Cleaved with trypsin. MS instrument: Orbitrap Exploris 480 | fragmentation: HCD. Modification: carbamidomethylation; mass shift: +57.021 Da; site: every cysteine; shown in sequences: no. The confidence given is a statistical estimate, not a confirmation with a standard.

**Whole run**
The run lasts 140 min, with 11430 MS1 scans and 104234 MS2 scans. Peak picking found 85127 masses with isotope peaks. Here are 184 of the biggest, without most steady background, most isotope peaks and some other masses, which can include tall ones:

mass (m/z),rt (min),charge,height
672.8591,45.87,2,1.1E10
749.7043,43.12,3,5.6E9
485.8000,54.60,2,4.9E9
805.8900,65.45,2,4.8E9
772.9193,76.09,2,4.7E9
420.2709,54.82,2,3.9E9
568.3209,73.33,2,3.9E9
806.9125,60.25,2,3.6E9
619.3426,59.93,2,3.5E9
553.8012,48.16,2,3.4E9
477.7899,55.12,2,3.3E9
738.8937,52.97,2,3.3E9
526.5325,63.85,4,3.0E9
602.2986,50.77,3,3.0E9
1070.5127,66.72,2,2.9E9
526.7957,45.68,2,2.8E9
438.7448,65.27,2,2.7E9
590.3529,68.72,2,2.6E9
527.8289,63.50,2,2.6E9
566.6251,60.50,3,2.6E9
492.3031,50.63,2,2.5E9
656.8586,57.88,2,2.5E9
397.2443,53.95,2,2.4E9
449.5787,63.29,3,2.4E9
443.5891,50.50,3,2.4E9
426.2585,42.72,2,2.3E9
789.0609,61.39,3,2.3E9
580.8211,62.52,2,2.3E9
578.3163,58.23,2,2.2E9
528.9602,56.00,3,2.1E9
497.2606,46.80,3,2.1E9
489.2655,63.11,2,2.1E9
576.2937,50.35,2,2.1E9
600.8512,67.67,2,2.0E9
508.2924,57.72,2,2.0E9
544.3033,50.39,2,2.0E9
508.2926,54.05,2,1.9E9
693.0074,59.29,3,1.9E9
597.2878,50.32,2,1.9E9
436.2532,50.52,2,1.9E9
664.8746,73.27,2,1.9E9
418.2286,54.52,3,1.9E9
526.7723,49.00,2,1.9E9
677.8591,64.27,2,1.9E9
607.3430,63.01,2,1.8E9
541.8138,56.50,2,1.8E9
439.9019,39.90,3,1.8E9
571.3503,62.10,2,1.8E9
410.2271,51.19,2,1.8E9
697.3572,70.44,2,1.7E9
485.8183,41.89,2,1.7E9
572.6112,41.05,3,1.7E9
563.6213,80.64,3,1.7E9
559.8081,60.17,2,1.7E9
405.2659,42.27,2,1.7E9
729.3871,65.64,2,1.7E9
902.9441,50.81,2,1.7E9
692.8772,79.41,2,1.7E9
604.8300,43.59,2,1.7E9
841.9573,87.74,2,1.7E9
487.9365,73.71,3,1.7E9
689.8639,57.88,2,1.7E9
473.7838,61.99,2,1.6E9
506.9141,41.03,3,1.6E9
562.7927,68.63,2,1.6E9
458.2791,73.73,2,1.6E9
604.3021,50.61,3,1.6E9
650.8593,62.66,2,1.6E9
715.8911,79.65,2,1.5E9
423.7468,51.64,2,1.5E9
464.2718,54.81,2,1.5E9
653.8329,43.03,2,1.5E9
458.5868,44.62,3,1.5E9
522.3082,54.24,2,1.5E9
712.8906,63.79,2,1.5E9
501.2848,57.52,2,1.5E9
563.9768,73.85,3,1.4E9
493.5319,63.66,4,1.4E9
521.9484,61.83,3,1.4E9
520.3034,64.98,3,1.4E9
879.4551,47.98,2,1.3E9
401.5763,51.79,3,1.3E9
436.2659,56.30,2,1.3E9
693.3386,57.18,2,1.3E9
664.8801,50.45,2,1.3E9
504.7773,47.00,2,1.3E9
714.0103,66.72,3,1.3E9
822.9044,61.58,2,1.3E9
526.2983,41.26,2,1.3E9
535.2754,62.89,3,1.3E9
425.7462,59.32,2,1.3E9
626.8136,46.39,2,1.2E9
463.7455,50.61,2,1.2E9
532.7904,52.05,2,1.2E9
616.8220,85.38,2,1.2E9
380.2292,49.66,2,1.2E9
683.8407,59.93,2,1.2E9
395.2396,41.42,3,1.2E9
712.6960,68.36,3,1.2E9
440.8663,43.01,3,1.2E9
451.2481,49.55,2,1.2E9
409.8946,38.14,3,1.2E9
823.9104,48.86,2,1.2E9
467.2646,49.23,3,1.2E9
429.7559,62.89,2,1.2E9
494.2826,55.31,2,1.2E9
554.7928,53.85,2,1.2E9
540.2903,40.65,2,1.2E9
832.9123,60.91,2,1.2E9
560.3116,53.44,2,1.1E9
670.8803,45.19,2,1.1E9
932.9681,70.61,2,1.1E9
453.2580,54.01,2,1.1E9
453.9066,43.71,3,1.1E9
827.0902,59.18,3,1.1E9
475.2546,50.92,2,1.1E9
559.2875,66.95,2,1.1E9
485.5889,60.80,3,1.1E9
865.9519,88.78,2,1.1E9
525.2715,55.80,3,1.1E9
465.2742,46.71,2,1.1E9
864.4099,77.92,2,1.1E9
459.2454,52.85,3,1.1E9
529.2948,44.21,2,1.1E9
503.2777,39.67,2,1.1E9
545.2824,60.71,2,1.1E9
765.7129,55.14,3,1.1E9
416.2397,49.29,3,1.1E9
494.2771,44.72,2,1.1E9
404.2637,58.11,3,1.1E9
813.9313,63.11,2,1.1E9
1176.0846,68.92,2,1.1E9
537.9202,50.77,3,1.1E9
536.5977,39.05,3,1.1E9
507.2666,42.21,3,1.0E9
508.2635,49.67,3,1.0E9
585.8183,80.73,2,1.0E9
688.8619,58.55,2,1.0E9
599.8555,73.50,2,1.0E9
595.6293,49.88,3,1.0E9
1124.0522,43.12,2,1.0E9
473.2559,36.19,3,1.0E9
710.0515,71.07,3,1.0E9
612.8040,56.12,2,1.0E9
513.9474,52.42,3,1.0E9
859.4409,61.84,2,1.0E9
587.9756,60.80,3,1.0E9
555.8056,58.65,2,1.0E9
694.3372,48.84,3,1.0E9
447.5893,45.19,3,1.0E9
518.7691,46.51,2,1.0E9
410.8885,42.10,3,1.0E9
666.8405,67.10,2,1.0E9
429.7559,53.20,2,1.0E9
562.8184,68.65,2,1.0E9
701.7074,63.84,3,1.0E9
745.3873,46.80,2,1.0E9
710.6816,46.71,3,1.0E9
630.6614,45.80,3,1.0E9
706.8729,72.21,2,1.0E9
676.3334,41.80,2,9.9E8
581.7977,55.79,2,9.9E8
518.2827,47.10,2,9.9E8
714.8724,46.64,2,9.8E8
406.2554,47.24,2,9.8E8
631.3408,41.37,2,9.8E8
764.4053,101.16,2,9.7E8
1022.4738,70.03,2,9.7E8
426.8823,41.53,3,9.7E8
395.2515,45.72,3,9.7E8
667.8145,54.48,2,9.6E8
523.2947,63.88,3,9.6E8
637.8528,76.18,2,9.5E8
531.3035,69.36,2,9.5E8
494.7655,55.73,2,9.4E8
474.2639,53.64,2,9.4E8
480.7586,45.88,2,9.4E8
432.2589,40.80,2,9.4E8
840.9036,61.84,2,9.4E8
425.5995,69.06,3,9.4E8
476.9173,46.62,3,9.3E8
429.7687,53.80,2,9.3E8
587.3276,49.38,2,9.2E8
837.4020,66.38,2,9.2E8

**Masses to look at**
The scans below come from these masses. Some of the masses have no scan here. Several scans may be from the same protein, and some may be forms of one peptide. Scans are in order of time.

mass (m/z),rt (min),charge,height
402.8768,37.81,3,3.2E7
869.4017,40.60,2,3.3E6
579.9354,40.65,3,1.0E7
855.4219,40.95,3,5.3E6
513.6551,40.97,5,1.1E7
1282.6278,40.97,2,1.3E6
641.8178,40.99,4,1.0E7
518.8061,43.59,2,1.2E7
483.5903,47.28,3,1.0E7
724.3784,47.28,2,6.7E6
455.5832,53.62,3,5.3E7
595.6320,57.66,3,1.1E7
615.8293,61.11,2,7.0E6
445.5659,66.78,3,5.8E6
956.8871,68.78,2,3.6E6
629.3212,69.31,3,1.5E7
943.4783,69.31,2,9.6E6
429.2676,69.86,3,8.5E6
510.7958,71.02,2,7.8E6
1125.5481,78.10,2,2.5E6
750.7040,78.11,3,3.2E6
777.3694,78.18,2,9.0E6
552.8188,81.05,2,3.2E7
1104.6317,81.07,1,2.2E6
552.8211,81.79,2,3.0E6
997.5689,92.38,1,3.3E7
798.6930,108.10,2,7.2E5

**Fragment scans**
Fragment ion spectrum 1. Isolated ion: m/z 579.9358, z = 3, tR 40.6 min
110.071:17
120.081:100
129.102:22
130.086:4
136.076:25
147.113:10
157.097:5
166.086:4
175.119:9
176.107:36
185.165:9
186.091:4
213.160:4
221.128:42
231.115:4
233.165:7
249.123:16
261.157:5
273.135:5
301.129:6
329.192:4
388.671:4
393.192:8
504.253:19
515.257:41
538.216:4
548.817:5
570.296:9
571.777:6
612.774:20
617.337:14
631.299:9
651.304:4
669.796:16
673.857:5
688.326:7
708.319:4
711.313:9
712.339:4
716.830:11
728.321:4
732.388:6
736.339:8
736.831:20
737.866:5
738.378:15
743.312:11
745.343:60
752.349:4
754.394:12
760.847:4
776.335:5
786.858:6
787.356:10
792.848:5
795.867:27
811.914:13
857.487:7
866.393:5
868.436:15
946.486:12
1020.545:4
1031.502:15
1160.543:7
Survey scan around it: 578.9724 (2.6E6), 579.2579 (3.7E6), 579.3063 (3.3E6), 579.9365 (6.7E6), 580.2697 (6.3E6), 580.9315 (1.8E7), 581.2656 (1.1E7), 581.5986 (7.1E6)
Interpretation: FTGGNTEYNHLSNGAR, probability 99%
Peak assignments:
m/z 175.119: y1 +R
m/z 504.253: y5
m/z 617.337: y6 +L
m/z 754.394: y7 +H
m/z 868.436: y8 +N
m/z 1031.502: y9 +Y
m/z 1160.543: y10 +E
m/z 631.299: y11^2+ +T
m/z 688.326: y12^2+ +N
m/z 716.830: y13^2+ +G
m/z 745.343: y14^2+ +G
m/z 795.867: y15^2+ +T
m/z 249.123: b2 +FT
m/z 708.319: y13-17^2+
m/z 736.339: y14-18^2+
m/z 736.831: y14-17^2+
m/z 786.858: y15-18^2+
m/z 787.356: y15-17^2+
m/z 231.115: b2-18
m/z 221.128: a2
m/z 110.071: H immonium
m/z 120.081: F immonium
m/z 136.076: Y immonium
Likely also present: AGYNTIEDM[Oxidation]K (2+, m/z 579.26): y1 147.113, y4 538.216, y5 651.304, y6 752.349, y7 866.393

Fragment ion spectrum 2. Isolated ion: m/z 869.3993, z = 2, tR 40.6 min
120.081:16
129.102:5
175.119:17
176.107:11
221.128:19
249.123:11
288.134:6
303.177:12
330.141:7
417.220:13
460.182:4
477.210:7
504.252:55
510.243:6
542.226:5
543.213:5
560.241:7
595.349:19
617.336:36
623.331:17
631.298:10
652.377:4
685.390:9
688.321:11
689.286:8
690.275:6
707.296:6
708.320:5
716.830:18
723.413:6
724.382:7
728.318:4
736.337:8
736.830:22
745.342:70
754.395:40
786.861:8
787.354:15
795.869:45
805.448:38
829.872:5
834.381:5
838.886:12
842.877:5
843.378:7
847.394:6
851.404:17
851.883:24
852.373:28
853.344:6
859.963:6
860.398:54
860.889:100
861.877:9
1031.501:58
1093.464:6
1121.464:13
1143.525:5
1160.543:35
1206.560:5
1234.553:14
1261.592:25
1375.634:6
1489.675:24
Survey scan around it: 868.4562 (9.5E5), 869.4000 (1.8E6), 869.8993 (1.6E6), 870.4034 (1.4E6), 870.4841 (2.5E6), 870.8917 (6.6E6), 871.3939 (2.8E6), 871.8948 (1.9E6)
The same neutral mass as scan 1, at another charge and at about the same time. Shared peaks include scan 1's y7, y9, y10, y11^2+, y12^2+, y13^2+, y14^2+ and y15^2+.
Interpretation: FTGGNTEYNHLSNGAR, probability 99%
Peak assignments:
m/z 175.119: y1 +R
m/z 303.177: y3 +GA
m/z 417.220: y4 +N
m/z 504.252: y5 +S
m/z 617.336: y6 +L
m/z 754.395: y7 +H
m/z 1031.501: y9 +YN
m/z 1160.543: y10 +E
m/z 1261.592: y11 +T
m/z 631.298: y11^2+
m/z 1375.634: y12 +N
m/z 688.321: y12^2+
m/z 716.830: y13^2+ +G
m/z 1489.675: y14 +G
m/z 745.342: y14^2+
m/z 795.869: y15^2+ +T
m/z 249.123: b2 +FT
m/z 477.210: b5 +GGN
m/z 707.296: b7 +TE
m/z 1121.464: b10 +YNH
m/z 1234.553: b11 +L
m/z 851.404: y8-17
m/z 1143.525: y10-17
m/z 708.320: y13-17^2+
m/z 736.337: y14-18^2+
m/z 736.830: y14-17^2+
m/z 786.861: y15-18^2+
m/z 787.354: y15-17^2+
m/z 288.134: b3-18
m/z 460.182: b5-17
m/z 560.241: b6-18
m/z 689.286: b7-18
m/z 690.275: b7-17
m/z 221.128: a2
m/z 1093.464: a10
m/z 1206.560: a11
m/z 860.398: prec-18^2+
m/z 860.889: prec-17^2+
m/z 330.141: int(TGGN)
m/z 120.081: F immonium

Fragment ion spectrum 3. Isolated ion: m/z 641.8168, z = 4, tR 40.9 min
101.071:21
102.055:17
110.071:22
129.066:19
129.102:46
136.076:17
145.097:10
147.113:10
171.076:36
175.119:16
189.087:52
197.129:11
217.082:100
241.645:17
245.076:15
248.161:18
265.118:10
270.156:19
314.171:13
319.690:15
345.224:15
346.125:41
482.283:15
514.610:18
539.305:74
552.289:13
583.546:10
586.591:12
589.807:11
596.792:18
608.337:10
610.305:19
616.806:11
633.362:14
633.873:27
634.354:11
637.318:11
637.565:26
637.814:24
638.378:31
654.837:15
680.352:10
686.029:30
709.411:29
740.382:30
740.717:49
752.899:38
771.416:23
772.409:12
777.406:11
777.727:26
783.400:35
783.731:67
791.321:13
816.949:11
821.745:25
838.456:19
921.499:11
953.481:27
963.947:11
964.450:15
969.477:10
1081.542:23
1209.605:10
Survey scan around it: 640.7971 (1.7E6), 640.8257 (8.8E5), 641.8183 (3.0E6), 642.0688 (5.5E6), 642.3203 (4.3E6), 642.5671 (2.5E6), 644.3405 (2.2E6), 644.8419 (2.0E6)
Interpretation: TDEYSQAHKPVVQQDEAVGHAVR, probability 99%
Peak assignments:
m/z 175.119: y1 +R
m/z 345.224: y3 +AV
m/z 482.283: y4 +H
m/z 241.645: y4^2+
m/z 539.305: y5 +G
m/z 270.156: y5^2+
m/z 638.378: y6 +V
m/z 319.690: y6^2+
m/z 709.411: y7 +A
m/z 838.456: y8 +E
m/z 953.481: y9 +D
m/z 1081.542: y10 +Q
m/z 1209.605: y11 +Q
m/z 654.837: y12^2+ +V
m/z 752.899: y14^2+ +PV
m/z 816.949: y15^2+ +K
m/z 686.029: y19^3+
m/z 740.382: y20^3+ +Y
m/z 783.400: y21^3+ +E
m/z 821.745: y22^3+ +D
m/z 217.082: b2 +TD
m/z 346.125: b3 +E
m/z 963.947: b17^2+
m/z 596.792: y11-17^2+
m/z 189.087: a2
m/z 637.318: prec-18^4+
m/z 637.565: prec-17^4+
m/z 197.129: int(PV)
m/z 245.076: int(DE)
m/z 101.071: Q immonium
m/z 102.055: E immonium
m/z 110.071: H immonium
m/z 136.076: Y immonium
m/z 637.814: prec-17^4+ M+1
m/z 740.717: y20^3+ M+1
m/z 783.731: y21^3+ M+1
m/z 964.450: b17^2+ M+1

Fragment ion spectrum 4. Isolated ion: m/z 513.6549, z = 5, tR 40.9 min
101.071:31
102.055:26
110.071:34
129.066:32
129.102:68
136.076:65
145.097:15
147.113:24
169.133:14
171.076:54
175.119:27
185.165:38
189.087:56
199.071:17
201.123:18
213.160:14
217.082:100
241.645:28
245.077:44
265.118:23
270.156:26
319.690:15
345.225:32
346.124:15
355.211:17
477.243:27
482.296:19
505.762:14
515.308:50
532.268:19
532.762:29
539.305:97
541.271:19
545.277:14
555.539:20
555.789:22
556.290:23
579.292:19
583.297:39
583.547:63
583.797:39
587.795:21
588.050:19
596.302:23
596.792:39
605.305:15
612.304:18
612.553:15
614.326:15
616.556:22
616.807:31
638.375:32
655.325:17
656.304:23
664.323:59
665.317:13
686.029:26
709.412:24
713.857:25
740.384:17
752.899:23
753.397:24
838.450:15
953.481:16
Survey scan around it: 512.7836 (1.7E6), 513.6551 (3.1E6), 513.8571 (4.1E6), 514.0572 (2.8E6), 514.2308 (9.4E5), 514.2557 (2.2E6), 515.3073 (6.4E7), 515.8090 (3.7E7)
Same neutral mass as scan 3, in a different charge state and at about the same time. Shared peaks include that scan's y6, y6^2+, y7, y8, y9, y14^2+, y19^3+ and y20^3+.
Interpretation: TDEYSQAHKPVVQQDEAVGHAVR, probability 99%
Peak assignments:
m/z 175.119: y1 +R
m/z 345.225: y3 +AV
m/z 241.645: y4^2+ +H
m/z 539.305: y5 +G
m/z 270.156: y5^2+
m/z 638.375: y6 +V
m/z 319.690: y6^2+
m/z 709.412: y7 +A
m/z 355.211: y7^2+
m/z 838.450: y8 +E
m/z 953.481: y9 +D
m/z 477.243: y9^2+
m/z 541.271: y10^2+ +Q
m/z 605.305: y11^2+ +Q
m/z 752.899: y14^2+ +PVV
m/z 614.326: y17^3+ +AHK
m/z 686.029: y19^3+ +SQ
m/z 740.384: y20^3+ +Y
m/z 217.082: b2 +TD
m/z 346.124: b3 +E
m/z 532.268: y10-18^2+
m/z 532.762: y10-17^2+
m/z 596.302: y11-18^2+
m/z 596.792: y11-17^2+
m/z 199.071: b2-18
m/z 189.087: a2
m/z 245.077: int(DE)
m/z 101.071: Q immonium
m/z 102.055: E immonium
m/z 110.071: H immonium
m/z 136.076: Y immonium
m/z 753.397: y14^2+ M+1

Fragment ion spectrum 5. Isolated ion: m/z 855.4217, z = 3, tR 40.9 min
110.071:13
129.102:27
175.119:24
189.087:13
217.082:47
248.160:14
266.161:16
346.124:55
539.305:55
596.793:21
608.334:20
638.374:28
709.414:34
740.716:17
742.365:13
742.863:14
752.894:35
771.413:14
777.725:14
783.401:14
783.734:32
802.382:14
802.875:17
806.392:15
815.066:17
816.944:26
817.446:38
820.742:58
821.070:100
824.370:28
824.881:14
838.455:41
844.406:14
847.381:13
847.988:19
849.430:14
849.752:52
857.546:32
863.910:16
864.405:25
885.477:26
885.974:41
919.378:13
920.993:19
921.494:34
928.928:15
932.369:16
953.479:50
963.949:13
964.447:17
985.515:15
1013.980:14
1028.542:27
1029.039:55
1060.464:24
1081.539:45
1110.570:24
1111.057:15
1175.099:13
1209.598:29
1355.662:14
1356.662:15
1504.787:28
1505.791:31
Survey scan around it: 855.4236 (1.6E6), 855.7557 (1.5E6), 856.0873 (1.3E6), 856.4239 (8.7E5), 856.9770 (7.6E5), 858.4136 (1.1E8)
Same neutral mass as scan 4, at another charge and at about the same time. Shared peaks include scan 4's b3, y1, y5, y6, y7, y8, y9 and y14^2+.
Interpretation: TDEYSQAHKPVVQQDEAVGHAVR, probability 99%
Peak assignments:
m/z 175.119: y1 +R
m/z 539.305: y5
m/z 638.374: y6 +V
m/z 709.414: y7 +A
m/z 838.455: y8 +E
m/z 953.479: y9 +D
m/z 1081.539: y10 +Q
m/z 1209.598: y11 +Q
m/z 1504.787: y14 +PVV
m/z 752.894: y14^2+
m/z 816.944: y15^2+ +K
m/z 885.477: y16^2+ +H
m/z 920.993: y17^2+ +A
m/z 1028.542: y19^2+ +SQ
m/z 783.401: y21^3+ +EY
m/z 217.082: b2 +TD
m/z 346.124: b3 +E
m/z 932.369: b8
m/z 1060.464: b9 +K
m/z 1355.662: b12 +PVV
m/z 742.365: b13^2+ +Q
m/z 806.392: b14^2+ +Q
m/z 863.910: b15^2+ +D
m/z 963.949: b17^2+ +EA
m/z 596.793: y11-17^2+
m/z 189.087: a2
m/z 849.752: prec-17^3+
m/z 266.161: int(HK)
m/z 110.071: H immonium
m/z 742.863: b13^2+ M+1
m/z 783.734: y21^3+ M+1
m/z 817.446: y15^2+ M+1
m/z 864.405: b15^2+ M+1
m/z 885.974: y16^2+ M+1
m/z 921.494: y17^2+ M+1
m/z 964.447: b17^2+ M+1
m/z 1029.039: y19^2+ M+1
m/z 1356.662: b12 M+1
m/z 1505.791: y14 M+1

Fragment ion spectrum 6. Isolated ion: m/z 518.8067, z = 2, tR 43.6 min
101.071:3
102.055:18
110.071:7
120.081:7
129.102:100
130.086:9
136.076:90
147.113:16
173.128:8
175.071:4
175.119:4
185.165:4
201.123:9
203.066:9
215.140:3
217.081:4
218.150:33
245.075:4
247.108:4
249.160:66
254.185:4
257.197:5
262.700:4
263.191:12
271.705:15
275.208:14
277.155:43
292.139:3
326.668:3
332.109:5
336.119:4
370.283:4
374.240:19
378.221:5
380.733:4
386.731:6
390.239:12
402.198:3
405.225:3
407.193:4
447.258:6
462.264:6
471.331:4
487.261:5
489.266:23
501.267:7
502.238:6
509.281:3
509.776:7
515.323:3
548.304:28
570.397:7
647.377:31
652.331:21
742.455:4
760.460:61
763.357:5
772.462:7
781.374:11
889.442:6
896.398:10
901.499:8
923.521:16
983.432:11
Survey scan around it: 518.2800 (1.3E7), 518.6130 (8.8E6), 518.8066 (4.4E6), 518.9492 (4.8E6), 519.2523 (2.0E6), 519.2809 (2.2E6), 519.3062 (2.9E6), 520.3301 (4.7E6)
Interpretation: LYLVTGDKK, probability 99%
Peak assignments:
m/z 147.113: y1 +K
m/z 275.208: y2 +K
m/z 447.258: y4 +GD
m/z 548.304: y5 +T
m/z 760.460: y7 +LV
m/z 380.733: y7^2+
m/z 923.521: y8 +Y
m/z 462.264: y8^2+
m/z 277.155: b2 +LY
m/z 390.239: b3 +L
m/z 647.377: b6 +VTG
m/z 129.102: y1-18
m/z 130.086: y1-17
m/z 257.197: y2-18
m/z 249.160: a2
m/z 173.128: int(VT-28)
m/z 201.123: int(VT)
m/z 402.198: int(TGDK)
m/z 136.076: Y immonium

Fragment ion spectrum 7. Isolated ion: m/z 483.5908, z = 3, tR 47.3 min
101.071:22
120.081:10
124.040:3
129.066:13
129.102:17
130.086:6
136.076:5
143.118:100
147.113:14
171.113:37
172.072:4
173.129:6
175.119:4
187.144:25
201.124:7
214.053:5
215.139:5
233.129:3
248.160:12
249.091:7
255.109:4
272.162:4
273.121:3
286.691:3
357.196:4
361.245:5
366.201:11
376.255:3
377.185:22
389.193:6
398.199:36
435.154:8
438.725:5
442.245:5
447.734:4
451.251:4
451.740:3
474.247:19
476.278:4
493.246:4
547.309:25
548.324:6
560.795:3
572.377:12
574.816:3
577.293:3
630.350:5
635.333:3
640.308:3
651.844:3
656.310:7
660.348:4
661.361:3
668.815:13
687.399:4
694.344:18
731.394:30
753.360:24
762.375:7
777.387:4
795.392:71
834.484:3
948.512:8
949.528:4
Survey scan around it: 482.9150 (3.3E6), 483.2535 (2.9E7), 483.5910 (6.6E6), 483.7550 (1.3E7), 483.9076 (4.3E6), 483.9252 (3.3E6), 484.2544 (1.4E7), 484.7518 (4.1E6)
Interpretation: GAGNTVNFDPVKTK at M+1, probability 99%
Peak assignments:
m/z 147.113: y1 +K
m/z 248.160: y2 +T
m/z 376.255: y3 +K
m/z 572.377: y5 +PV
m/z 286.691: y5^2+
m/z 687.399: y6 +D
m/z 948.512: y8 +NF
m/z 574.816: y10^2+ +TV
m/z 660.348: y12^2+ +GN
m/z 129.066: b2 +GA
m/z 129.102: y1-18
m/z 130.086: y1-17
m/z 651.844: y12-17^2+
m/z 101.071: a2
m/z 120.081: F immonium

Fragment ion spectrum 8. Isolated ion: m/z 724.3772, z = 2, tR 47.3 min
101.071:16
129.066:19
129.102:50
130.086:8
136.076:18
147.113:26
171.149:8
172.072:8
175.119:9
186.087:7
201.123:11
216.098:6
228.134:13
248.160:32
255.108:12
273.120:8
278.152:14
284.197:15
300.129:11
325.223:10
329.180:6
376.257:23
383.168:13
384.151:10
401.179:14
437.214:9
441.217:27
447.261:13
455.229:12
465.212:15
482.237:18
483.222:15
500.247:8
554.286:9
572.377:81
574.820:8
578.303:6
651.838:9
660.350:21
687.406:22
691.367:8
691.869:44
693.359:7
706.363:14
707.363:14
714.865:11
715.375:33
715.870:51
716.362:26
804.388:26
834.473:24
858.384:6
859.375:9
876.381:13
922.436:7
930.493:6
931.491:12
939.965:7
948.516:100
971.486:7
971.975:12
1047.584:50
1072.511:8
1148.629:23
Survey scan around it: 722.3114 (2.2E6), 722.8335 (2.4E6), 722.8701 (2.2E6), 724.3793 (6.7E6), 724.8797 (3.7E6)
Interpretation: GAGNTVNFDPVKTK, probability 99%
Peak assignments:
m/z 147.113: y1 +K
m/z 248.160: y2 +T
m/z 376.257: y3 +K
m/z 572.377: y5 +PV
m/z 687.406: y6 +D
m/z 834.473: y7 +F
m/z 948.516: y8 +N
m/z 1047.584: y9 +V
m/z 1148.629: y10 +T
m/z 574.820: y10^2+
m/z 660.350: y12^2+ +GN
m/z 129.066: b2 +GA
m/z 186.087: b3 +G
m/z 300.129: b4 +N
m/z 401.179: b5 +T
m/z 500.247: b6 +V
m/z 876.381: b9 +NFD
m/z 1072.511: b11 +PV
m/z 129.102: y1-18
m/z 130.086: y1-17
m/z 930.493: y8-18
m/z 931.491: y8-17
m/z 651.838: y12-17^2+
m/z 383.168: b5-18
m/z 384.151: b5-17
m/z 482.237: b6-18
m/z 483.222: b6-17
m/z 858.384: b9-18
m/z 101.071: a2
m/z 715.375: prec-18^2+
m/z 715.870: prec-17^2+
m/z 172.072: int(GN)
m/z 201.123: int(TV)
m/z 216.098: int(NT)
m/z 255.108: int(GNT-18)
m/z 273.120: int(GNT)
m/z 325.223: int(PVK)

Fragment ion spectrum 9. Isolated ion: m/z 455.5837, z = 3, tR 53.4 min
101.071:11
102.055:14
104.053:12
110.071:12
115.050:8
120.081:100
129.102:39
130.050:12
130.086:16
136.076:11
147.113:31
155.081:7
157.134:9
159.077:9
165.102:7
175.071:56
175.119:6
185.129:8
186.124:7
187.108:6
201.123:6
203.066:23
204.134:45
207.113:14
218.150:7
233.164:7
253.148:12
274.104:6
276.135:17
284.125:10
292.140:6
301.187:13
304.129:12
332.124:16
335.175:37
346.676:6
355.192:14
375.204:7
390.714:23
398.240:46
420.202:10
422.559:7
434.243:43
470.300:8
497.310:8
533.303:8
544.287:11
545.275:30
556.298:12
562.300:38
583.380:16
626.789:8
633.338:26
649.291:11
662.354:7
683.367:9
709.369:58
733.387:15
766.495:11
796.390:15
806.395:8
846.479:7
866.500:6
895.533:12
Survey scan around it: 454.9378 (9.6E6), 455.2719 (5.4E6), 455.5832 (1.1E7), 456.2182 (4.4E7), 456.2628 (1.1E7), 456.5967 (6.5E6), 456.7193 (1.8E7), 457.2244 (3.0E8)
Interpretation: VPGHQIAEMALAK, probability 90%
Peak assignments:
m/z 147.113: y1 +K
m/z 218.150: y2 +A
m/z 533.303: y5 +MAL
m/z 662.354: y6 +E
m/z 733.387: y7 +A
m/z 846.479: y8 +I
m/z 556.298: y10^2+ +HQ
m/z 633.338: y12^2+ +PG
m/z 422.559: y12^3+
m/z 129.102: y1-18
m/z 130.086: y1-17
m/z 201.123: y2-17
m/z 101.071: Q immonium
m/z 102.055: E immonium
m/z 104.053: M immonium
m/z 110.071: H immonium
Likely also present: DSFQVMGK (2+, m/z 456.22): b2 203.066, y2 204.134, y3 335.175, y4 434.243, y5 562.300, y6 709.369

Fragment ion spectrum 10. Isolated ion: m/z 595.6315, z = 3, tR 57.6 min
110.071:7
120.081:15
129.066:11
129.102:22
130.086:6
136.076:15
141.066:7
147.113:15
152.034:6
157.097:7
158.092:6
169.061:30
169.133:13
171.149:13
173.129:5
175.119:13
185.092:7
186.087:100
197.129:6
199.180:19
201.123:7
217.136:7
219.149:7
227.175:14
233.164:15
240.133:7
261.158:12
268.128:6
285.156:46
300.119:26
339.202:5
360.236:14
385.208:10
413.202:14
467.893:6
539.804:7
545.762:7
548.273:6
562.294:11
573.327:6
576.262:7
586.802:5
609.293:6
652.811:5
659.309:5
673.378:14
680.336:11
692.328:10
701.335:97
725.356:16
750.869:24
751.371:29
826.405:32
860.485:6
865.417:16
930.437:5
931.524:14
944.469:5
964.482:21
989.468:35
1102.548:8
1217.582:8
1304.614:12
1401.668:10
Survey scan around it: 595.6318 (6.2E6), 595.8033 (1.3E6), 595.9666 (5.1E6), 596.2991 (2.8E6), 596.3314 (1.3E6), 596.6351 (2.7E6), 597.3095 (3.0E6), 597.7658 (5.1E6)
Interpretation: GQVVPSDLYTYSDGKR, probability 99%
Peak assignments:
m/z 175.119: y1 +R
m/z 360.236: y3 +GK
m/z 562.294: y5 +SD
m/z 725.356: y6 +Y
m/z 826.405: y7 +T
m/z 989.468: y8 +Y
m/z 1102.548: y9 +L
m/z 1217.582: y10 +D
m/z 609.293: y10^2+
m/z 1304.614: y11 +S
m/z 652.811: y11^2+
m/z 1401.668: y12 +P
m/z 701.335: y12^2+
m/z 750.869: y13^2+ +V
m/z 186.087: b2 +GQ
m/z 285.156: b3 +V
m/z 692.328: y12-18^2+
m/z 169.061: b2-17
m/z 268.128: b3-17
m/z 158.092: a2
m/z 157.097: int(PS-28)
m/z 169.133: int(VP-28)
m/z 185.092: int(PS)
m/z 197.129: int(VP)
m/z 300.119: int(PSD)
m/z 413.202: int(PSDL)
m/z 576.262: int(PSDLY)
m/z 136.076: Y immonium
Likely also present: LIVNAGGEYVR (2+, m/z 595.83): b2 227.175, y6 680.336, y7 751.371, y8 865.417, y9 964.482

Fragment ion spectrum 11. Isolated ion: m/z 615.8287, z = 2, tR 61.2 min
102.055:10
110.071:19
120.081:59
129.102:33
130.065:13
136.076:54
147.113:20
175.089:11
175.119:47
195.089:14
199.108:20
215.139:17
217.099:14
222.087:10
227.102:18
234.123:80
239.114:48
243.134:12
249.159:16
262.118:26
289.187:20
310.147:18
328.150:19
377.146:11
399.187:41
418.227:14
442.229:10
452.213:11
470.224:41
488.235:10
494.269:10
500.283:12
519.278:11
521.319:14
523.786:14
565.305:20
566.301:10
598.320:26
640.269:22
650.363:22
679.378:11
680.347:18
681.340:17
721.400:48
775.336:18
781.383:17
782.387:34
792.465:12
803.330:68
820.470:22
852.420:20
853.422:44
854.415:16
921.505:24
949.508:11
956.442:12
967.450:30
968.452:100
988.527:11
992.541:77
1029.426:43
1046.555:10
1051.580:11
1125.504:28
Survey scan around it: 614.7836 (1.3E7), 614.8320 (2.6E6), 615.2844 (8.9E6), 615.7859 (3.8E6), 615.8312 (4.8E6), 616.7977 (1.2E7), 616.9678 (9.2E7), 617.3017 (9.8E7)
Interpretation: THAELYDIIR, probability 99%
Peak assignments:
m/z 175.119: y1 +R
m/z 679.378: y5
m/z 792.465: y6 +L
m/z 921.505: y7 +E
m/z 992.541: y8 +A
m/z 565.305: y9^2+ +H
m/z 239.114: b2 +TH
m/z 102.055: E immonium
m/z 110.071: H immonium
m/z 136.076: Y immonium
Likely also present: NFDATNYIDR (2+, m/z 614.78): b2 262.118, b3 377.146, y6 781.383, y7 852.420, y8 967.450

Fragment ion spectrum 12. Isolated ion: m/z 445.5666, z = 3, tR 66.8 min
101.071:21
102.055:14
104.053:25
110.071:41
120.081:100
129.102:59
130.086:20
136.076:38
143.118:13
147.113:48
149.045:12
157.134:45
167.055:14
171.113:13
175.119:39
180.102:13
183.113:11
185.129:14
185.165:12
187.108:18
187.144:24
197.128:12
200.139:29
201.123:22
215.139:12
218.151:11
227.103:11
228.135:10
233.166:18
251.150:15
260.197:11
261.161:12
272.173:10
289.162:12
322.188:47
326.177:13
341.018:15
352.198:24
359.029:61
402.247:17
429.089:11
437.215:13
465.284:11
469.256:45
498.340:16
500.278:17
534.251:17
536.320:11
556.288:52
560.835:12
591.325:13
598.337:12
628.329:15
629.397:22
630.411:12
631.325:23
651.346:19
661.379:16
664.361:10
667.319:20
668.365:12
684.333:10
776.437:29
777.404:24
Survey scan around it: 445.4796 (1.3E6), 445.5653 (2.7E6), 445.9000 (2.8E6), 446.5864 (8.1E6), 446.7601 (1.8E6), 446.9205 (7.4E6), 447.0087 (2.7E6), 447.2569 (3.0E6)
Interpretation: TLHLADQSFFR, probability 99%
Peak assignments:
m/z 175.119: y1 +R
m/z 322.188: y2 +F
m/z 469.256: y3 +F
m/z 556.288: y4 +S
m/z 215.139: b2 +TL
m/z 352.198: b3 +H
m/z 465.284: b4 +L
m/z 536.320: b5 +A
m/z 651.346: b6 +D
m/z 326.177: b6^2+
m/z 667.319: y5-17
m/z 197.128: b2-18
m/z 187.144: a2
m/z 437.215: int(HLAD)
m/z 101.071: Q immonium
m/z 110.071: H immonium
m/z 120.081: F immonium

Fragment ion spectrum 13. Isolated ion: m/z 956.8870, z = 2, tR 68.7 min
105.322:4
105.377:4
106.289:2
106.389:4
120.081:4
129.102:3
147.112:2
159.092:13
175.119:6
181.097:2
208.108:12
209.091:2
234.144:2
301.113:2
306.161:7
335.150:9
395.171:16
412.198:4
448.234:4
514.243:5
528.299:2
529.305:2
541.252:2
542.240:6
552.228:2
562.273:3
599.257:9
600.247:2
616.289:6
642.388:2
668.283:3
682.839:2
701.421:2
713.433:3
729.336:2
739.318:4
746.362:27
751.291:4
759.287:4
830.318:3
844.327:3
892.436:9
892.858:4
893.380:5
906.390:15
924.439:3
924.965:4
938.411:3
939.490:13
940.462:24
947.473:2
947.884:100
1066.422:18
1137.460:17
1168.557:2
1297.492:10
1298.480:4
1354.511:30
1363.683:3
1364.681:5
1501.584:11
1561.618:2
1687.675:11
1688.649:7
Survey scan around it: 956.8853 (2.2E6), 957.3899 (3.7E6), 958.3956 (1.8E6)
Interpretation: QPWFGCACCPSNICR, probability 99%
Peak assignments:
m/z 175.119: y1 +R
m/z 335.150: y2 +C
m/z 448.234: y3 +I
m/z 562.273: y4 +N
m/z 746.362: y6 +PS
m/z 906.390: y7 +C
m/z 1066.422: y8 +C
m/z 1137.460: y9 +A
m/z 1297.492: y10 +C
m/z 1354.511: y11 +G
m/z 1501.584: y12 +F
m/z 751.291: y12^2+
m/z 844.327: y13^2+ +W
m/z 892.858: y14^2+ +P
m/z 412.198: b3 +QPW
m/z 616.289: b5 +FG
m/z 729.336: y6-17
m/z 208.108: b2-18
m/z 209.091: b2-17
m/z 395.171: b3-17
m/z 541.252: b4-18
m/z 542.240: b4-17
m/z 599.257: b5-17
m/z 759.287: b6-17
m/z 947.884: prec-18^2+
m/z 120.081: F immonium
m/z 159.092: W immonium

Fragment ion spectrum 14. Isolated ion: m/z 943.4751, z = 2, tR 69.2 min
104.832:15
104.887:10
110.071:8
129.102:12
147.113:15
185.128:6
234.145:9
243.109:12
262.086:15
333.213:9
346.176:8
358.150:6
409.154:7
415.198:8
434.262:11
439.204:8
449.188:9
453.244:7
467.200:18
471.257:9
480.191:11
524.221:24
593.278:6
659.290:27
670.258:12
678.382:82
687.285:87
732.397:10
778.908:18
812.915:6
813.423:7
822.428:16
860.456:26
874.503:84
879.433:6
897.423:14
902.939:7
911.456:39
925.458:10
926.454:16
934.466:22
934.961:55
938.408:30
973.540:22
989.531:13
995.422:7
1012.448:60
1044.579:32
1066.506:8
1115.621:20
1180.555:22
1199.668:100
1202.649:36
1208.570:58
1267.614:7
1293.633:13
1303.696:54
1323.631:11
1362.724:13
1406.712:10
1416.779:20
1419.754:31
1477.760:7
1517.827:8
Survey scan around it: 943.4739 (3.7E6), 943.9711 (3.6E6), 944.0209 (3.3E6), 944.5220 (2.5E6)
Interpretation: NQSHGYPIDPVPFTSVK, probability 99%
Peak assignments:
m/z 147.113: y1 +K
m/z 333.213: y3 +SV
m/z 434.262: y4 +T
m/z 678.382: y6 +PF
m/z 874.503: y8 +PV
m/z 989.531: y9 +D
m/z 1199.668: y11 +PI
m/z 1362.724: y12 +Y
m/z 1419.754: y13 +G
m/z 778.908: y14^2+ +H
m/z 822.428: y15^2+ +S
m/z 243.109: b2 +NQ
m/z 467.200: b4 +SH
m/z 524.221: b5 +G
m/z 687.285: b6 +Y
m/z 897.423: b8 +PI
m/z 1012.448: b9 +D
m/z 1208.570: b11 +PV
m/z 129.102: y1-18
m/z 813.423: y15-18^2+
m/z 449.188: b4-18
m/z 670.258: b6-17
m/z 995.422: b9-17
m/z 439.204: a4
m/z 659.290: a6
m/z 934.466: prec-18^2+
m/z 934.961: prec-17^2+
m/z 346.176: int(PFT)
m/z 358.150: int(HGY)
m/z 110.071: H immonium
Likely also present: LAANTLTSAAIQTNQITR (2+, m/z 944.02): b2 185.128, b5 471.257, y6 732.397, y7 860.456, y8 973.540, y9 1044.579, y10 1115.621, y11 1202.649, y12 1303.696, y13 1416.779, y14 1517.827

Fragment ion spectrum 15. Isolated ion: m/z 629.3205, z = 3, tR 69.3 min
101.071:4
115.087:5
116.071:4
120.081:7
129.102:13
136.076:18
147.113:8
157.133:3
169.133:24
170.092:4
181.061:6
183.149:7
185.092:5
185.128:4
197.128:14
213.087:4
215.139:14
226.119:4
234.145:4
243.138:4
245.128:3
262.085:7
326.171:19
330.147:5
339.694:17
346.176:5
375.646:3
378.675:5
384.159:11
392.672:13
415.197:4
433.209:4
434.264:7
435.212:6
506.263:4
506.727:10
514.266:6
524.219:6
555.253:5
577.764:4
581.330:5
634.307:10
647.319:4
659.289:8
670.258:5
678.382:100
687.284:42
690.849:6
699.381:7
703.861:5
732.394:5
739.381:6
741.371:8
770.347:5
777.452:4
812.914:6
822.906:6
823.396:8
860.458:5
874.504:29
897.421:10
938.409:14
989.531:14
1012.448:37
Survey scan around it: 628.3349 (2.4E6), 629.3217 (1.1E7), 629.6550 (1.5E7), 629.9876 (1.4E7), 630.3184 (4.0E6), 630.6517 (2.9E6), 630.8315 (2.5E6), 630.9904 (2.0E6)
The same neutral mass as scan 14, at another charge and at about the same time. Shared peaks include scan 14's b6, b8, b9, y1, y4, y6, y8 and y9.
Interpretation: NQSHGYPIDPVPFTSVK, probability 99%
Peak assignments:
m/z 147.113: y1 +K
m/z 434.264: y4 +TSV
m/z 581.330: y5 +F
m/z 678.382: y6 +P
m/z 339.694: y6^2+
m/z 777.452: y7 +V
m/z 874.504: y8 +P
m/z 989.531: y9 +D
m/z 524.219: b5
m/z 687.284: b6 +Y
m/z 392.672: b7^2+ +P
m/z 897.421: b8 +I
m/z 1012.448: b9 +D
m/z 506.727: b9^2+
m/z 555.253: b10^2+ +P
m/z 129.102: y1-18
m/z 670.258: b6-17
m/z 384.159: b7-17^2+
m/z 659.289: a6
m/z 169.133: int(PV-28)
m/z 185.092: int(DP-28)
m/z 197.128: int(PV)
m/z 213.087: int(DP)
m/z 245.128: int(PF)
m/z 326.171: int(PID)
m/z 346.176: int(PFT)
m/z 433.209: int(PFTS)
m/z 101.071: Q immonium
m/z 120.081: F immonium
m/z 136.076: Y immonium

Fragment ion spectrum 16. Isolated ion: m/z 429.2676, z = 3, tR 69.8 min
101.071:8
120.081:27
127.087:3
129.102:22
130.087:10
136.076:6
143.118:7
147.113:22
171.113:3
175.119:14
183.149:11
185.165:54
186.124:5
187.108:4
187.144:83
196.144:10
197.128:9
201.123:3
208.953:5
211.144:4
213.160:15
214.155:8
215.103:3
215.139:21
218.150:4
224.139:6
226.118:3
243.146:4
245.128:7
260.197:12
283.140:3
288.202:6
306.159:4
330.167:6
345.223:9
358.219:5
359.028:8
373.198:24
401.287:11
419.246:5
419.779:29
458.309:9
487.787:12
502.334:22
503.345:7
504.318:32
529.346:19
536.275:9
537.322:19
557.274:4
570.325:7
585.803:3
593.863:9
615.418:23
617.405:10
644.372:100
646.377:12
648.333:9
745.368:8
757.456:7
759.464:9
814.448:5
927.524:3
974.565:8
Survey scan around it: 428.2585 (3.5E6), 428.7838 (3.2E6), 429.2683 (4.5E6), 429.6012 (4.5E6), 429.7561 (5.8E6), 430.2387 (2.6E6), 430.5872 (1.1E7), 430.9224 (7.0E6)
Interpretation: VIVDNKIPFIK, probability 99%
Peak assignments:
m/z 147.113: y1 +K
m/z 260.197: y2 +I
m/z 504.318: y4 +PF
m/z 617.405: y5 +I
m/z 974.565: y8 +DNK
m/z 487.787: y8^2+
m/z 537.322: y9^2+ +V
m/z 593.863: y10^2+ +I
m/z 213.160: b2 +VI
m/z 129.102: y1-18
m/z 130.087: y1-17
m/z 185.165: a2
m/z 120.081: F immonium
Likely also present: TLDALGLR (2+, m/z 429.76): y1 175.119, b2 215.139, y2 288.202, b3 330.167, y3 345.223, y4 458.309, y5 529.346, y6 644.372, y7 757.456

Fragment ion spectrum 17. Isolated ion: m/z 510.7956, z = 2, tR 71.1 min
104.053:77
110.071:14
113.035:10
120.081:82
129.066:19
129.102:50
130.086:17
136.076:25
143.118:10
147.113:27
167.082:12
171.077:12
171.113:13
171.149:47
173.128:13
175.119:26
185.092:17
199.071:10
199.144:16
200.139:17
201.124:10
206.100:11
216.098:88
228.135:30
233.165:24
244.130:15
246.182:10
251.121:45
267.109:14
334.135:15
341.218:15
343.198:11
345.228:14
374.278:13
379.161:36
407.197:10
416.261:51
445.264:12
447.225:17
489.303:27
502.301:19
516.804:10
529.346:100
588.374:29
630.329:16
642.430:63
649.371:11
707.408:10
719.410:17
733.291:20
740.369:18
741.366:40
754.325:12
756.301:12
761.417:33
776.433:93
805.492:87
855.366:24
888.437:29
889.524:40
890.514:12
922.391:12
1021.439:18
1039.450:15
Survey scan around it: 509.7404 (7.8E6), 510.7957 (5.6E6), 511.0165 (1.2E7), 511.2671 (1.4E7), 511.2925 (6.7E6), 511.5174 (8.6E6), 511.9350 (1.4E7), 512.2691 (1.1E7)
Interpretation: TNYLLAGLR, probability 99%
Peak assignments:
m/z 175.119: y1 +R
m/z 345.228: y3 +GL
m/z 416.261: y4 +A
m/z 529.346: y5 +L
m/z 642.430: y6 +L
m/z 805.492: y7 +Y
m/z 216.098: b2 +TN
m/z 379.161: b3 +Y
m/z 199.071: b2-17
m/z 136.076: Y immonium
Likely also present: VVEHECTPSILGMVDKVK (4+, m/z 511.02): y1 147.113, b2 199.144, y2 246.182, y3 374.278, y4 489.303, y5 588.374, y6 719.410, y7 776.433, b7 855.366, b9 1039.450

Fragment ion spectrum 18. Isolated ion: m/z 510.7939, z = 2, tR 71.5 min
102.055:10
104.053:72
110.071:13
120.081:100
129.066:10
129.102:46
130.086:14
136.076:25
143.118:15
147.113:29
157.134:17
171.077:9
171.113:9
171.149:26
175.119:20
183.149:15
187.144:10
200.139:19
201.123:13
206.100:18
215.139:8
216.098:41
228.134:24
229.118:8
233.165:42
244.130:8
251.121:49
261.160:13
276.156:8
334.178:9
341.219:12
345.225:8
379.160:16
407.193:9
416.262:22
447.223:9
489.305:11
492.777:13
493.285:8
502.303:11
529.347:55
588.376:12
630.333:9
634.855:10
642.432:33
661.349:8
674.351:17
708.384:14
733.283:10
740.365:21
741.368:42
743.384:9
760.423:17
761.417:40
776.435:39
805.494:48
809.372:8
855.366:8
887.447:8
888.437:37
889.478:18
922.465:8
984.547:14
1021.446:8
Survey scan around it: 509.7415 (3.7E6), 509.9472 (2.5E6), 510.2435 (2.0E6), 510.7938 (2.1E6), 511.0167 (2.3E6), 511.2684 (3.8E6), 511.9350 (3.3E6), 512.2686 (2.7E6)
Same precursor as scan 17 and at about the same time. The peaks in common include scan 17's b2, b3, y1, y3, y4, y5, y6 and y7.
Interpretation: TNYLLAGLR, probability 99%
Peak assignments:
m/z 175.119: y1 +R
m/z 345.225: y3 +GL
m/z 416.262: y4 +A
m/z 529.347: y5 +L
m/z 642.432: y6 +L
m/z 805.494: y7 +Y
m/z 216.098: b2 +TN
m/z 379.160: b3 +Y
m/z 136.076: Y immonium
Likely also present: VVEHECTPSILGMVDKVK (4+, m/z 511.02): y1 147.113, y4 489.305, y5 588.376, y7 776.435, b7 855.366

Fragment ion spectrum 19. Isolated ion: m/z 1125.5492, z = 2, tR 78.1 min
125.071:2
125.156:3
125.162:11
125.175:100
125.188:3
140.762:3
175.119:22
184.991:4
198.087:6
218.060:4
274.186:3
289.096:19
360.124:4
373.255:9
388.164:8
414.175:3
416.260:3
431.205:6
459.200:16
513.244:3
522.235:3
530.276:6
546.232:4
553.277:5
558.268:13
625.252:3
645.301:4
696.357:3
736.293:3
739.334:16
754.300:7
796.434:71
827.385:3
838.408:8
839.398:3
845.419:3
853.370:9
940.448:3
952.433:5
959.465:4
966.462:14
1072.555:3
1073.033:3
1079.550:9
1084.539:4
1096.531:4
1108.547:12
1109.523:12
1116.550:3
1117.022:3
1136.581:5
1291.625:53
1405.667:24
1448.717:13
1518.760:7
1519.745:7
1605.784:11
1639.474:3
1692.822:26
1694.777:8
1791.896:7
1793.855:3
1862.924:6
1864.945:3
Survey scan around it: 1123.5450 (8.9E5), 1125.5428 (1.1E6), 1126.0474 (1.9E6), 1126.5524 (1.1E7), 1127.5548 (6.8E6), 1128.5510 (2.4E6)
Interpretation: GCAVAVSSLNPDIQVGENYTR, probability 99%
Peak assignments:
m/z 175.119: y1 +R
m/z 553.277: y4 +NYT
m/z 739.334: y6 +GE
m/z 838.408: y7 +V
m/z 966.462: y8 +Q
m/z 1079.550: y9 +I
m/z 1291.625: y11 +PD
m/z 1405.667: y12 +N
m/z 1518.760: y13 +L
m/z 1605.784: y14 +S
m/z 1692.822: y15 +S
m/z 1791.896: y16 +V
m/z 1862.924: y17 +A
m/z 218.060: b2 +GC
m/z 289.096: b3 +A
m/z 388.164: b4 +V
m/z 459.200: b5 +A
m/z 558.268: b6 +V
m/z 645.301: b7 +S
m/z 845.419: b9 +SL
m/z 959.465: b10 +N
m/z 1793.855: b18-18
m/z 431.205: a5
m/z 530.276: a6
m/z 1116.550: prec-18^2+
m/z 1117.022: prec-17^2+

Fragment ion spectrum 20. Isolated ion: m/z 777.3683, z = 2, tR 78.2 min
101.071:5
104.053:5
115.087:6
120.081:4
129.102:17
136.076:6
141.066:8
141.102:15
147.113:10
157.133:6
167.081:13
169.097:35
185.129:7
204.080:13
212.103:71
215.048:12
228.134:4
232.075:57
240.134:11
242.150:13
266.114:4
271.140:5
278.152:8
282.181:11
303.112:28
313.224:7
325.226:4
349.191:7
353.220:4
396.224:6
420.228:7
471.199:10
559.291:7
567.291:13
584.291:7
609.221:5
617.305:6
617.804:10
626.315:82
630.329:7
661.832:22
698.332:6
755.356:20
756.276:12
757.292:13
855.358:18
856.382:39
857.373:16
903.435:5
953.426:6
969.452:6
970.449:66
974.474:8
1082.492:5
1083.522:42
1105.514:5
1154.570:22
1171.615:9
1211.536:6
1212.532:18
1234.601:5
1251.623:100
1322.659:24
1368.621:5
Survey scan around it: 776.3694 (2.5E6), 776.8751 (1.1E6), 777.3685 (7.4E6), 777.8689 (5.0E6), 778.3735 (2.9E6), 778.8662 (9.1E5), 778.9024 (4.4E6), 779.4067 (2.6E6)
Interpretation: ACAPAINTGMFAAMK, probability 99%
Peak assignments:
m/z 147.113: y1 +K
m/z 278.152: y2 +M
m/z 349.191: y3 +A
m/z 420.228: y4 +A
m/z 567.291: y5 +F
m/z 755.356: y7 +GM
m/z 970.449: y9 +NT
m/z 1083.522: y10 +I
m/z 1154.570: y11 +A
m/z 1251.623: y12 +P
m/z 626.315: y12^2+
m/z 1322.659: y13 +A
m/z 661.832: y13^2+
m/z 232.075: b2 +AC
m/z 303.112: b3 +A
m/z 471.199: b5 +PA
m/z 584.291: b6 +I
m/z 698.332: b7 +N
m/z 129.102: y1-18
m/z 953.426: y9-17
m/z 1234.601: y12-17
m/z 617.305: y12-18^2+
m/z 617.804: y12-17^2+
m/z 204.080: a2
m/z 141.102: int(AP-28)
m/z 169.097: int(AP)
m/z 228.134: int(IN)
m/z 240.134: int(APA)
m/z 282.181: int(PAI)
m/z 353.220: int(APAI)
m/z 396.224: int(PAIN)
m/z 104.053: M immonium
m/z 120.081: F immonium
Likely also present: LAGVENIVFCCNR (2+, m/z 776.37): b2 185.129, b3 242.150, y4 609.221, y6 855.358, y8 1082.492, y9 1211.536

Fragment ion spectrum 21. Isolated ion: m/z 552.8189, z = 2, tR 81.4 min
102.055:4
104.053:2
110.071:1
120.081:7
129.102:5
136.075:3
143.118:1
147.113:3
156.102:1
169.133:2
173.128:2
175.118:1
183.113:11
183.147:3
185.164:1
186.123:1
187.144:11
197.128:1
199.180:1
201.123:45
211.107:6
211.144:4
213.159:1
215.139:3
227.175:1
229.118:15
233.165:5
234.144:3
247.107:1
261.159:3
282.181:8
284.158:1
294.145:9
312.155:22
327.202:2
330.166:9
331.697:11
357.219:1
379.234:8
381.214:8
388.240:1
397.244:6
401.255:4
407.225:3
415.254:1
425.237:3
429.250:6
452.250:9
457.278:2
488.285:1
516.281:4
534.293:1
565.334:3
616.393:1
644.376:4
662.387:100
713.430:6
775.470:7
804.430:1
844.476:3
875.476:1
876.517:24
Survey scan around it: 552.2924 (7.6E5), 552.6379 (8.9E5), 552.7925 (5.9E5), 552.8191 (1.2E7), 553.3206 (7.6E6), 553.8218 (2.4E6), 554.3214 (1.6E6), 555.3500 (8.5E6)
Interpretation: EVTIPLAFSK, probability 99%
Peak assignments:
m/z 147.113: y1 +K
m/z 234.144: y2 +S
m/z 381.214: y3 +F
m/z 452.250: y4 +A
m/z 565.334: y5 +L
m/z 662.387: y6 +P
m/z 331.697: y6^2+
m/z 775.470: y7 +I
m/z 388.240: y7^2+
m/z 876.517: y8 +T
m/z 229.118: b2 +EV
m/z 330.166: b3 +T
m/z 129.102: y1-18
m/z 644.376: y6-18
m/z 379.234: y7-18^2+
m/z 211.107: b2-18
m/z 312.155: b3-18
m/z 425.237: b4-18
m/z 102.055: a1
m/z 201.123: a2
m/z 183.147: int(IP-28)
m/z 187.144: int(TI-28)
m/z 197.128: int(TI-18)
m/z 211.144: int(IP)
m/z 215.139: int(TI)
m/z 282.181: int(PLA)
m/z 429.250: int(PLAF)
m/z 516.281: int(PLAFS)
m/z 120.081: F immonium

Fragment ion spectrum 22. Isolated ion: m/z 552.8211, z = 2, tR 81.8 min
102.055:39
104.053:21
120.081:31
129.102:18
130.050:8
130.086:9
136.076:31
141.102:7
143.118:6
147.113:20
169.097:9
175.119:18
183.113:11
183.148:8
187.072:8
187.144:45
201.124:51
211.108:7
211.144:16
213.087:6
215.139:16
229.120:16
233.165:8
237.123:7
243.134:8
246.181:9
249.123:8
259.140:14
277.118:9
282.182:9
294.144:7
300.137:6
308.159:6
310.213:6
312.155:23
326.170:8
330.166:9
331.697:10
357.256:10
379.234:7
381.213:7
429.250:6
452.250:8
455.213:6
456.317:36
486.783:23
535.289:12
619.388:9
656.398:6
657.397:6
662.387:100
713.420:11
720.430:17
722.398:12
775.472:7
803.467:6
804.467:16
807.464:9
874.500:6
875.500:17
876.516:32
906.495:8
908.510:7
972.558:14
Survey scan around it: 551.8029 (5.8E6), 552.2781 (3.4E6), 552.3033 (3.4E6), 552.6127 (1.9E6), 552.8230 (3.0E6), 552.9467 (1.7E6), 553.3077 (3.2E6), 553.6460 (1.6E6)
The same precursor as scan 21 and at about the same time. Shared peaks include that scan's b3, y1, y3, y4, y6, y6^2+, y7 and y8.
Interpretation: EVTIPLAFSK, probability 99%
Peak assignments:
m/z 147.113: y1 +K
m/z 381.213: y3 +FS
m/z 452.250: y4 +A
m/z 662.387: y6 +PL
m/z 331.697: y6^2+
m/z 775.472: y7 +I
m/z 876.516: y8 +T
m/z 229.120: b2 +EV
m/z 330.166: b3 +T
m/z 129.102: y1-18
m/z 130.086: y1-17
m/z 379.234: y7-18^2+
m/z 211.108: b2-18
m/z 312.155: b3-18
m/z 102.055: a1
m/z 201.124: a2
m/z 282.182: int(PLA)
m/z 429.250: int(PLAF)
m/z 120.081: F immonium
Likely also present: MPAFGELPLK (2+, m/z 551.80): b3 300.137, y6 656.398, y7 803.467, y8 874.500

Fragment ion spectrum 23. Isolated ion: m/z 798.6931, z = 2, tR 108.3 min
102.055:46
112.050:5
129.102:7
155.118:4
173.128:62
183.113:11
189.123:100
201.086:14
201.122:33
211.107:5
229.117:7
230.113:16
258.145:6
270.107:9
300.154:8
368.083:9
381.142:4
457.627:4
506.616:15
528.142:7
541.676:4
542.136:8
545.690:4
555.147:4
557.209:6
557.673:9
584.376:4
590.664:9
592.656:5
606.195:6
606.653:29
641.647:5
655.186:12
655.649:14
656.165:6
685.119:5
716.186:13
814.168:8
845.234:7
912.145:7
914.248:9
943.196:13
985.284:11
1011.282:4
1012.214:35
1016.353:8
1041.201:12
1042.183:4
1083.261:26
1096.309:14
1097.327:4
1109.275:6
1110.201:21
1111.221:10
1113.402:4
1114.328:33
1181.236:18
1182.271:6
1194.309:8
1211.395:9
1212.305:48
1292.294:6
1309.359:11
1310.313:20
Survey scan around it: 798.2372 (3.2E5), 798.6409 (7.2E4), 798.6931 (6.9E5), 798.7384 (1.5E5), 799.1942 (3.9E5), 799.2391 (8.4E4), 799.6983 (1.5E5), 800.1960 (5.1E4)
Interpretation: not identified

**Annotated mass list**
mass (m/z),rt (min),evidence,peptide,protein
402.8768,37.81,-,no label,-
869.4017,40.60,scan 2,FTGGNTEYNHLSNGAR,Metallophosphatase (A0AB37MFD4)
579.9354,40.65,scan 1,FTGGNTEYNHLSNGAR,Metallophosphatase (A0AB37MFD4)
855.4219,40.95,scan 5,TDEYSQAHKPVVQQDEAVGHAVR,Non-reducing end beta-L-arabinofuranosidase (A0A6N2X948)
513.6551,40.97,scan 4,TDEYSQAHKPVVQQDEAVGHAVR,Non-reducing end beta-L-arabinofuranosidase (A0A6N2X948)
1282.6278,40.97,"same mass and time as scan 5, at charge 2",TDEYSQAHKPVVQQDEAVGHAVR,Non-reducing end beta-L-arabinofuranosidase (A0A6N2X948)
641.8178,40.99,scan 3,TDEYSQAHKPVVQQDEAVGHAVR,Non-reducing end beta-L-arabinofuranosidase (A0A6N2X948)
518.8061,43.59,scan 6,LYLVTGDKK,Non-reducing end beta-L-arabinofuranosidase (A0A6N2X948)
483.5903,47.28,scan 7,GAGNTVNFDPVKTK at M+1,Non-reducing end beta-L-arabinofuranosidase (A0A6N2X948)
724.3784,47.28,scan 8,GAGNTVNFDPVKTK,Non-reducing end beta-L-arabinofuranosidase (A0A6N2X948)
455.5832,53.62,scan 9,VPGHQIAEMALAK,Non-reducing end beta-L-arabinofuranosidase (A0A6N2X948)
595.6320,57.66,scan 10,GQVVPSDLYTYSDGKR,Non-reducing end beta-L-arabinofuranosidase (A0A6N2X948)
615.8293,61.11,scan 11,THAELYDIIR,Metallophosphatase (A0AB37MFD4)
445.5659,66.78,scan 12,TLHLADQSFFR,pdxB
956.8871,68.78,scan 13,QPWFGCACCPSNICR,Non-reducing end beta-L-arabinofuranosidase (A0A6N2X948)
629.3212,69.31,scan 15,NQSHGYPIDPVPFTSVK,Non-reducing end beta-L-arabinofuranosidase (A0A6N2X948)
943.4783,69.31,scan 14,NQSHGYPIDPVPFTSVK,Non-reducing end beta-L-arabinofuranosidase (A0A6N2X948)
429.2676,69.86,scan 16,VIVDNKIPFIK,pdxB
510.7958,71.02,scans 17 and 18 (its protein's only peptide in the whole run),TNYLLAGLR,Gliding motility-associated lipoprotein GldK (A0A4Q5HIW9) (rests on one peptide)
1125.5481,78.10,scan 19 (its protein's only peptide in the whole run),GCAVAVSSLNPDIQVGENYTR,Phosphate-selective porin O and P (A0A6N2THZ3) (rests on one peptide)
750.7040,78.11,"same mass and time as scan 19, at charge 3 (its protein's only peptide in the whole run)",GCAVAVSSLNPDIQVGENYTR,Phosphate-selective porin O and P (A0A6N2THZ3) (rests on one peptide)
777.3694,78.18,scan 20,ACAPAINTGMFAAMK,Metallophosphatase (A0AB37MFD4)
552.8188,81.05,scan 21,EVTIPLAFSK,Non-reducing end beta-L-arabinofuranosidase (A0A6N2X948)
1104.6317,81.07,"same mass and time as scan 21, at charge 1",EVTIPLAFSK,Non-reducing end beta-L-arabinofuranosidase (A0A6N2X948)
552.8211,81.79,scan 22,EVTIPLAFSK,Non-reducing end beta-L-arabinofuranosidase (A0A6N2X948)
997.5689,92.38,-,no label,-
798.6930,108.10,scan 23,no label,-

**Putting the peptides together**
- Scans 1, 2, 11 and 20: 3 peptides of Metallophosphatase (DWZ32_04045, A0AB37MFD4, Bacteroides intestinalis). These scans cover residues 113-122, 232-246 and 278-293 of its 338 residues.
- Scans 3, 4, 5, 6, 7, 8, 9, 10, 13, 14, 15, 21 and 22: 8 peptides of Non-reducing end beta-L-arabinofuranosidase (hypBA1_1, A0A6N2X948, Bacteroides intestinalis). These scans cover residues 23-39, 54-63, 212-233, 251-273, 399-413, 487-502 and 766-779 of its 801 residues.
- Scans 12 and 16: 2 peptides of Erythronate-4-phosphate dehydrogenase (pdxB, A0A6N2X0Z5, Bacteroides intestinalis). These scans cover residues 3-13 and 186-196 of its 347 residues.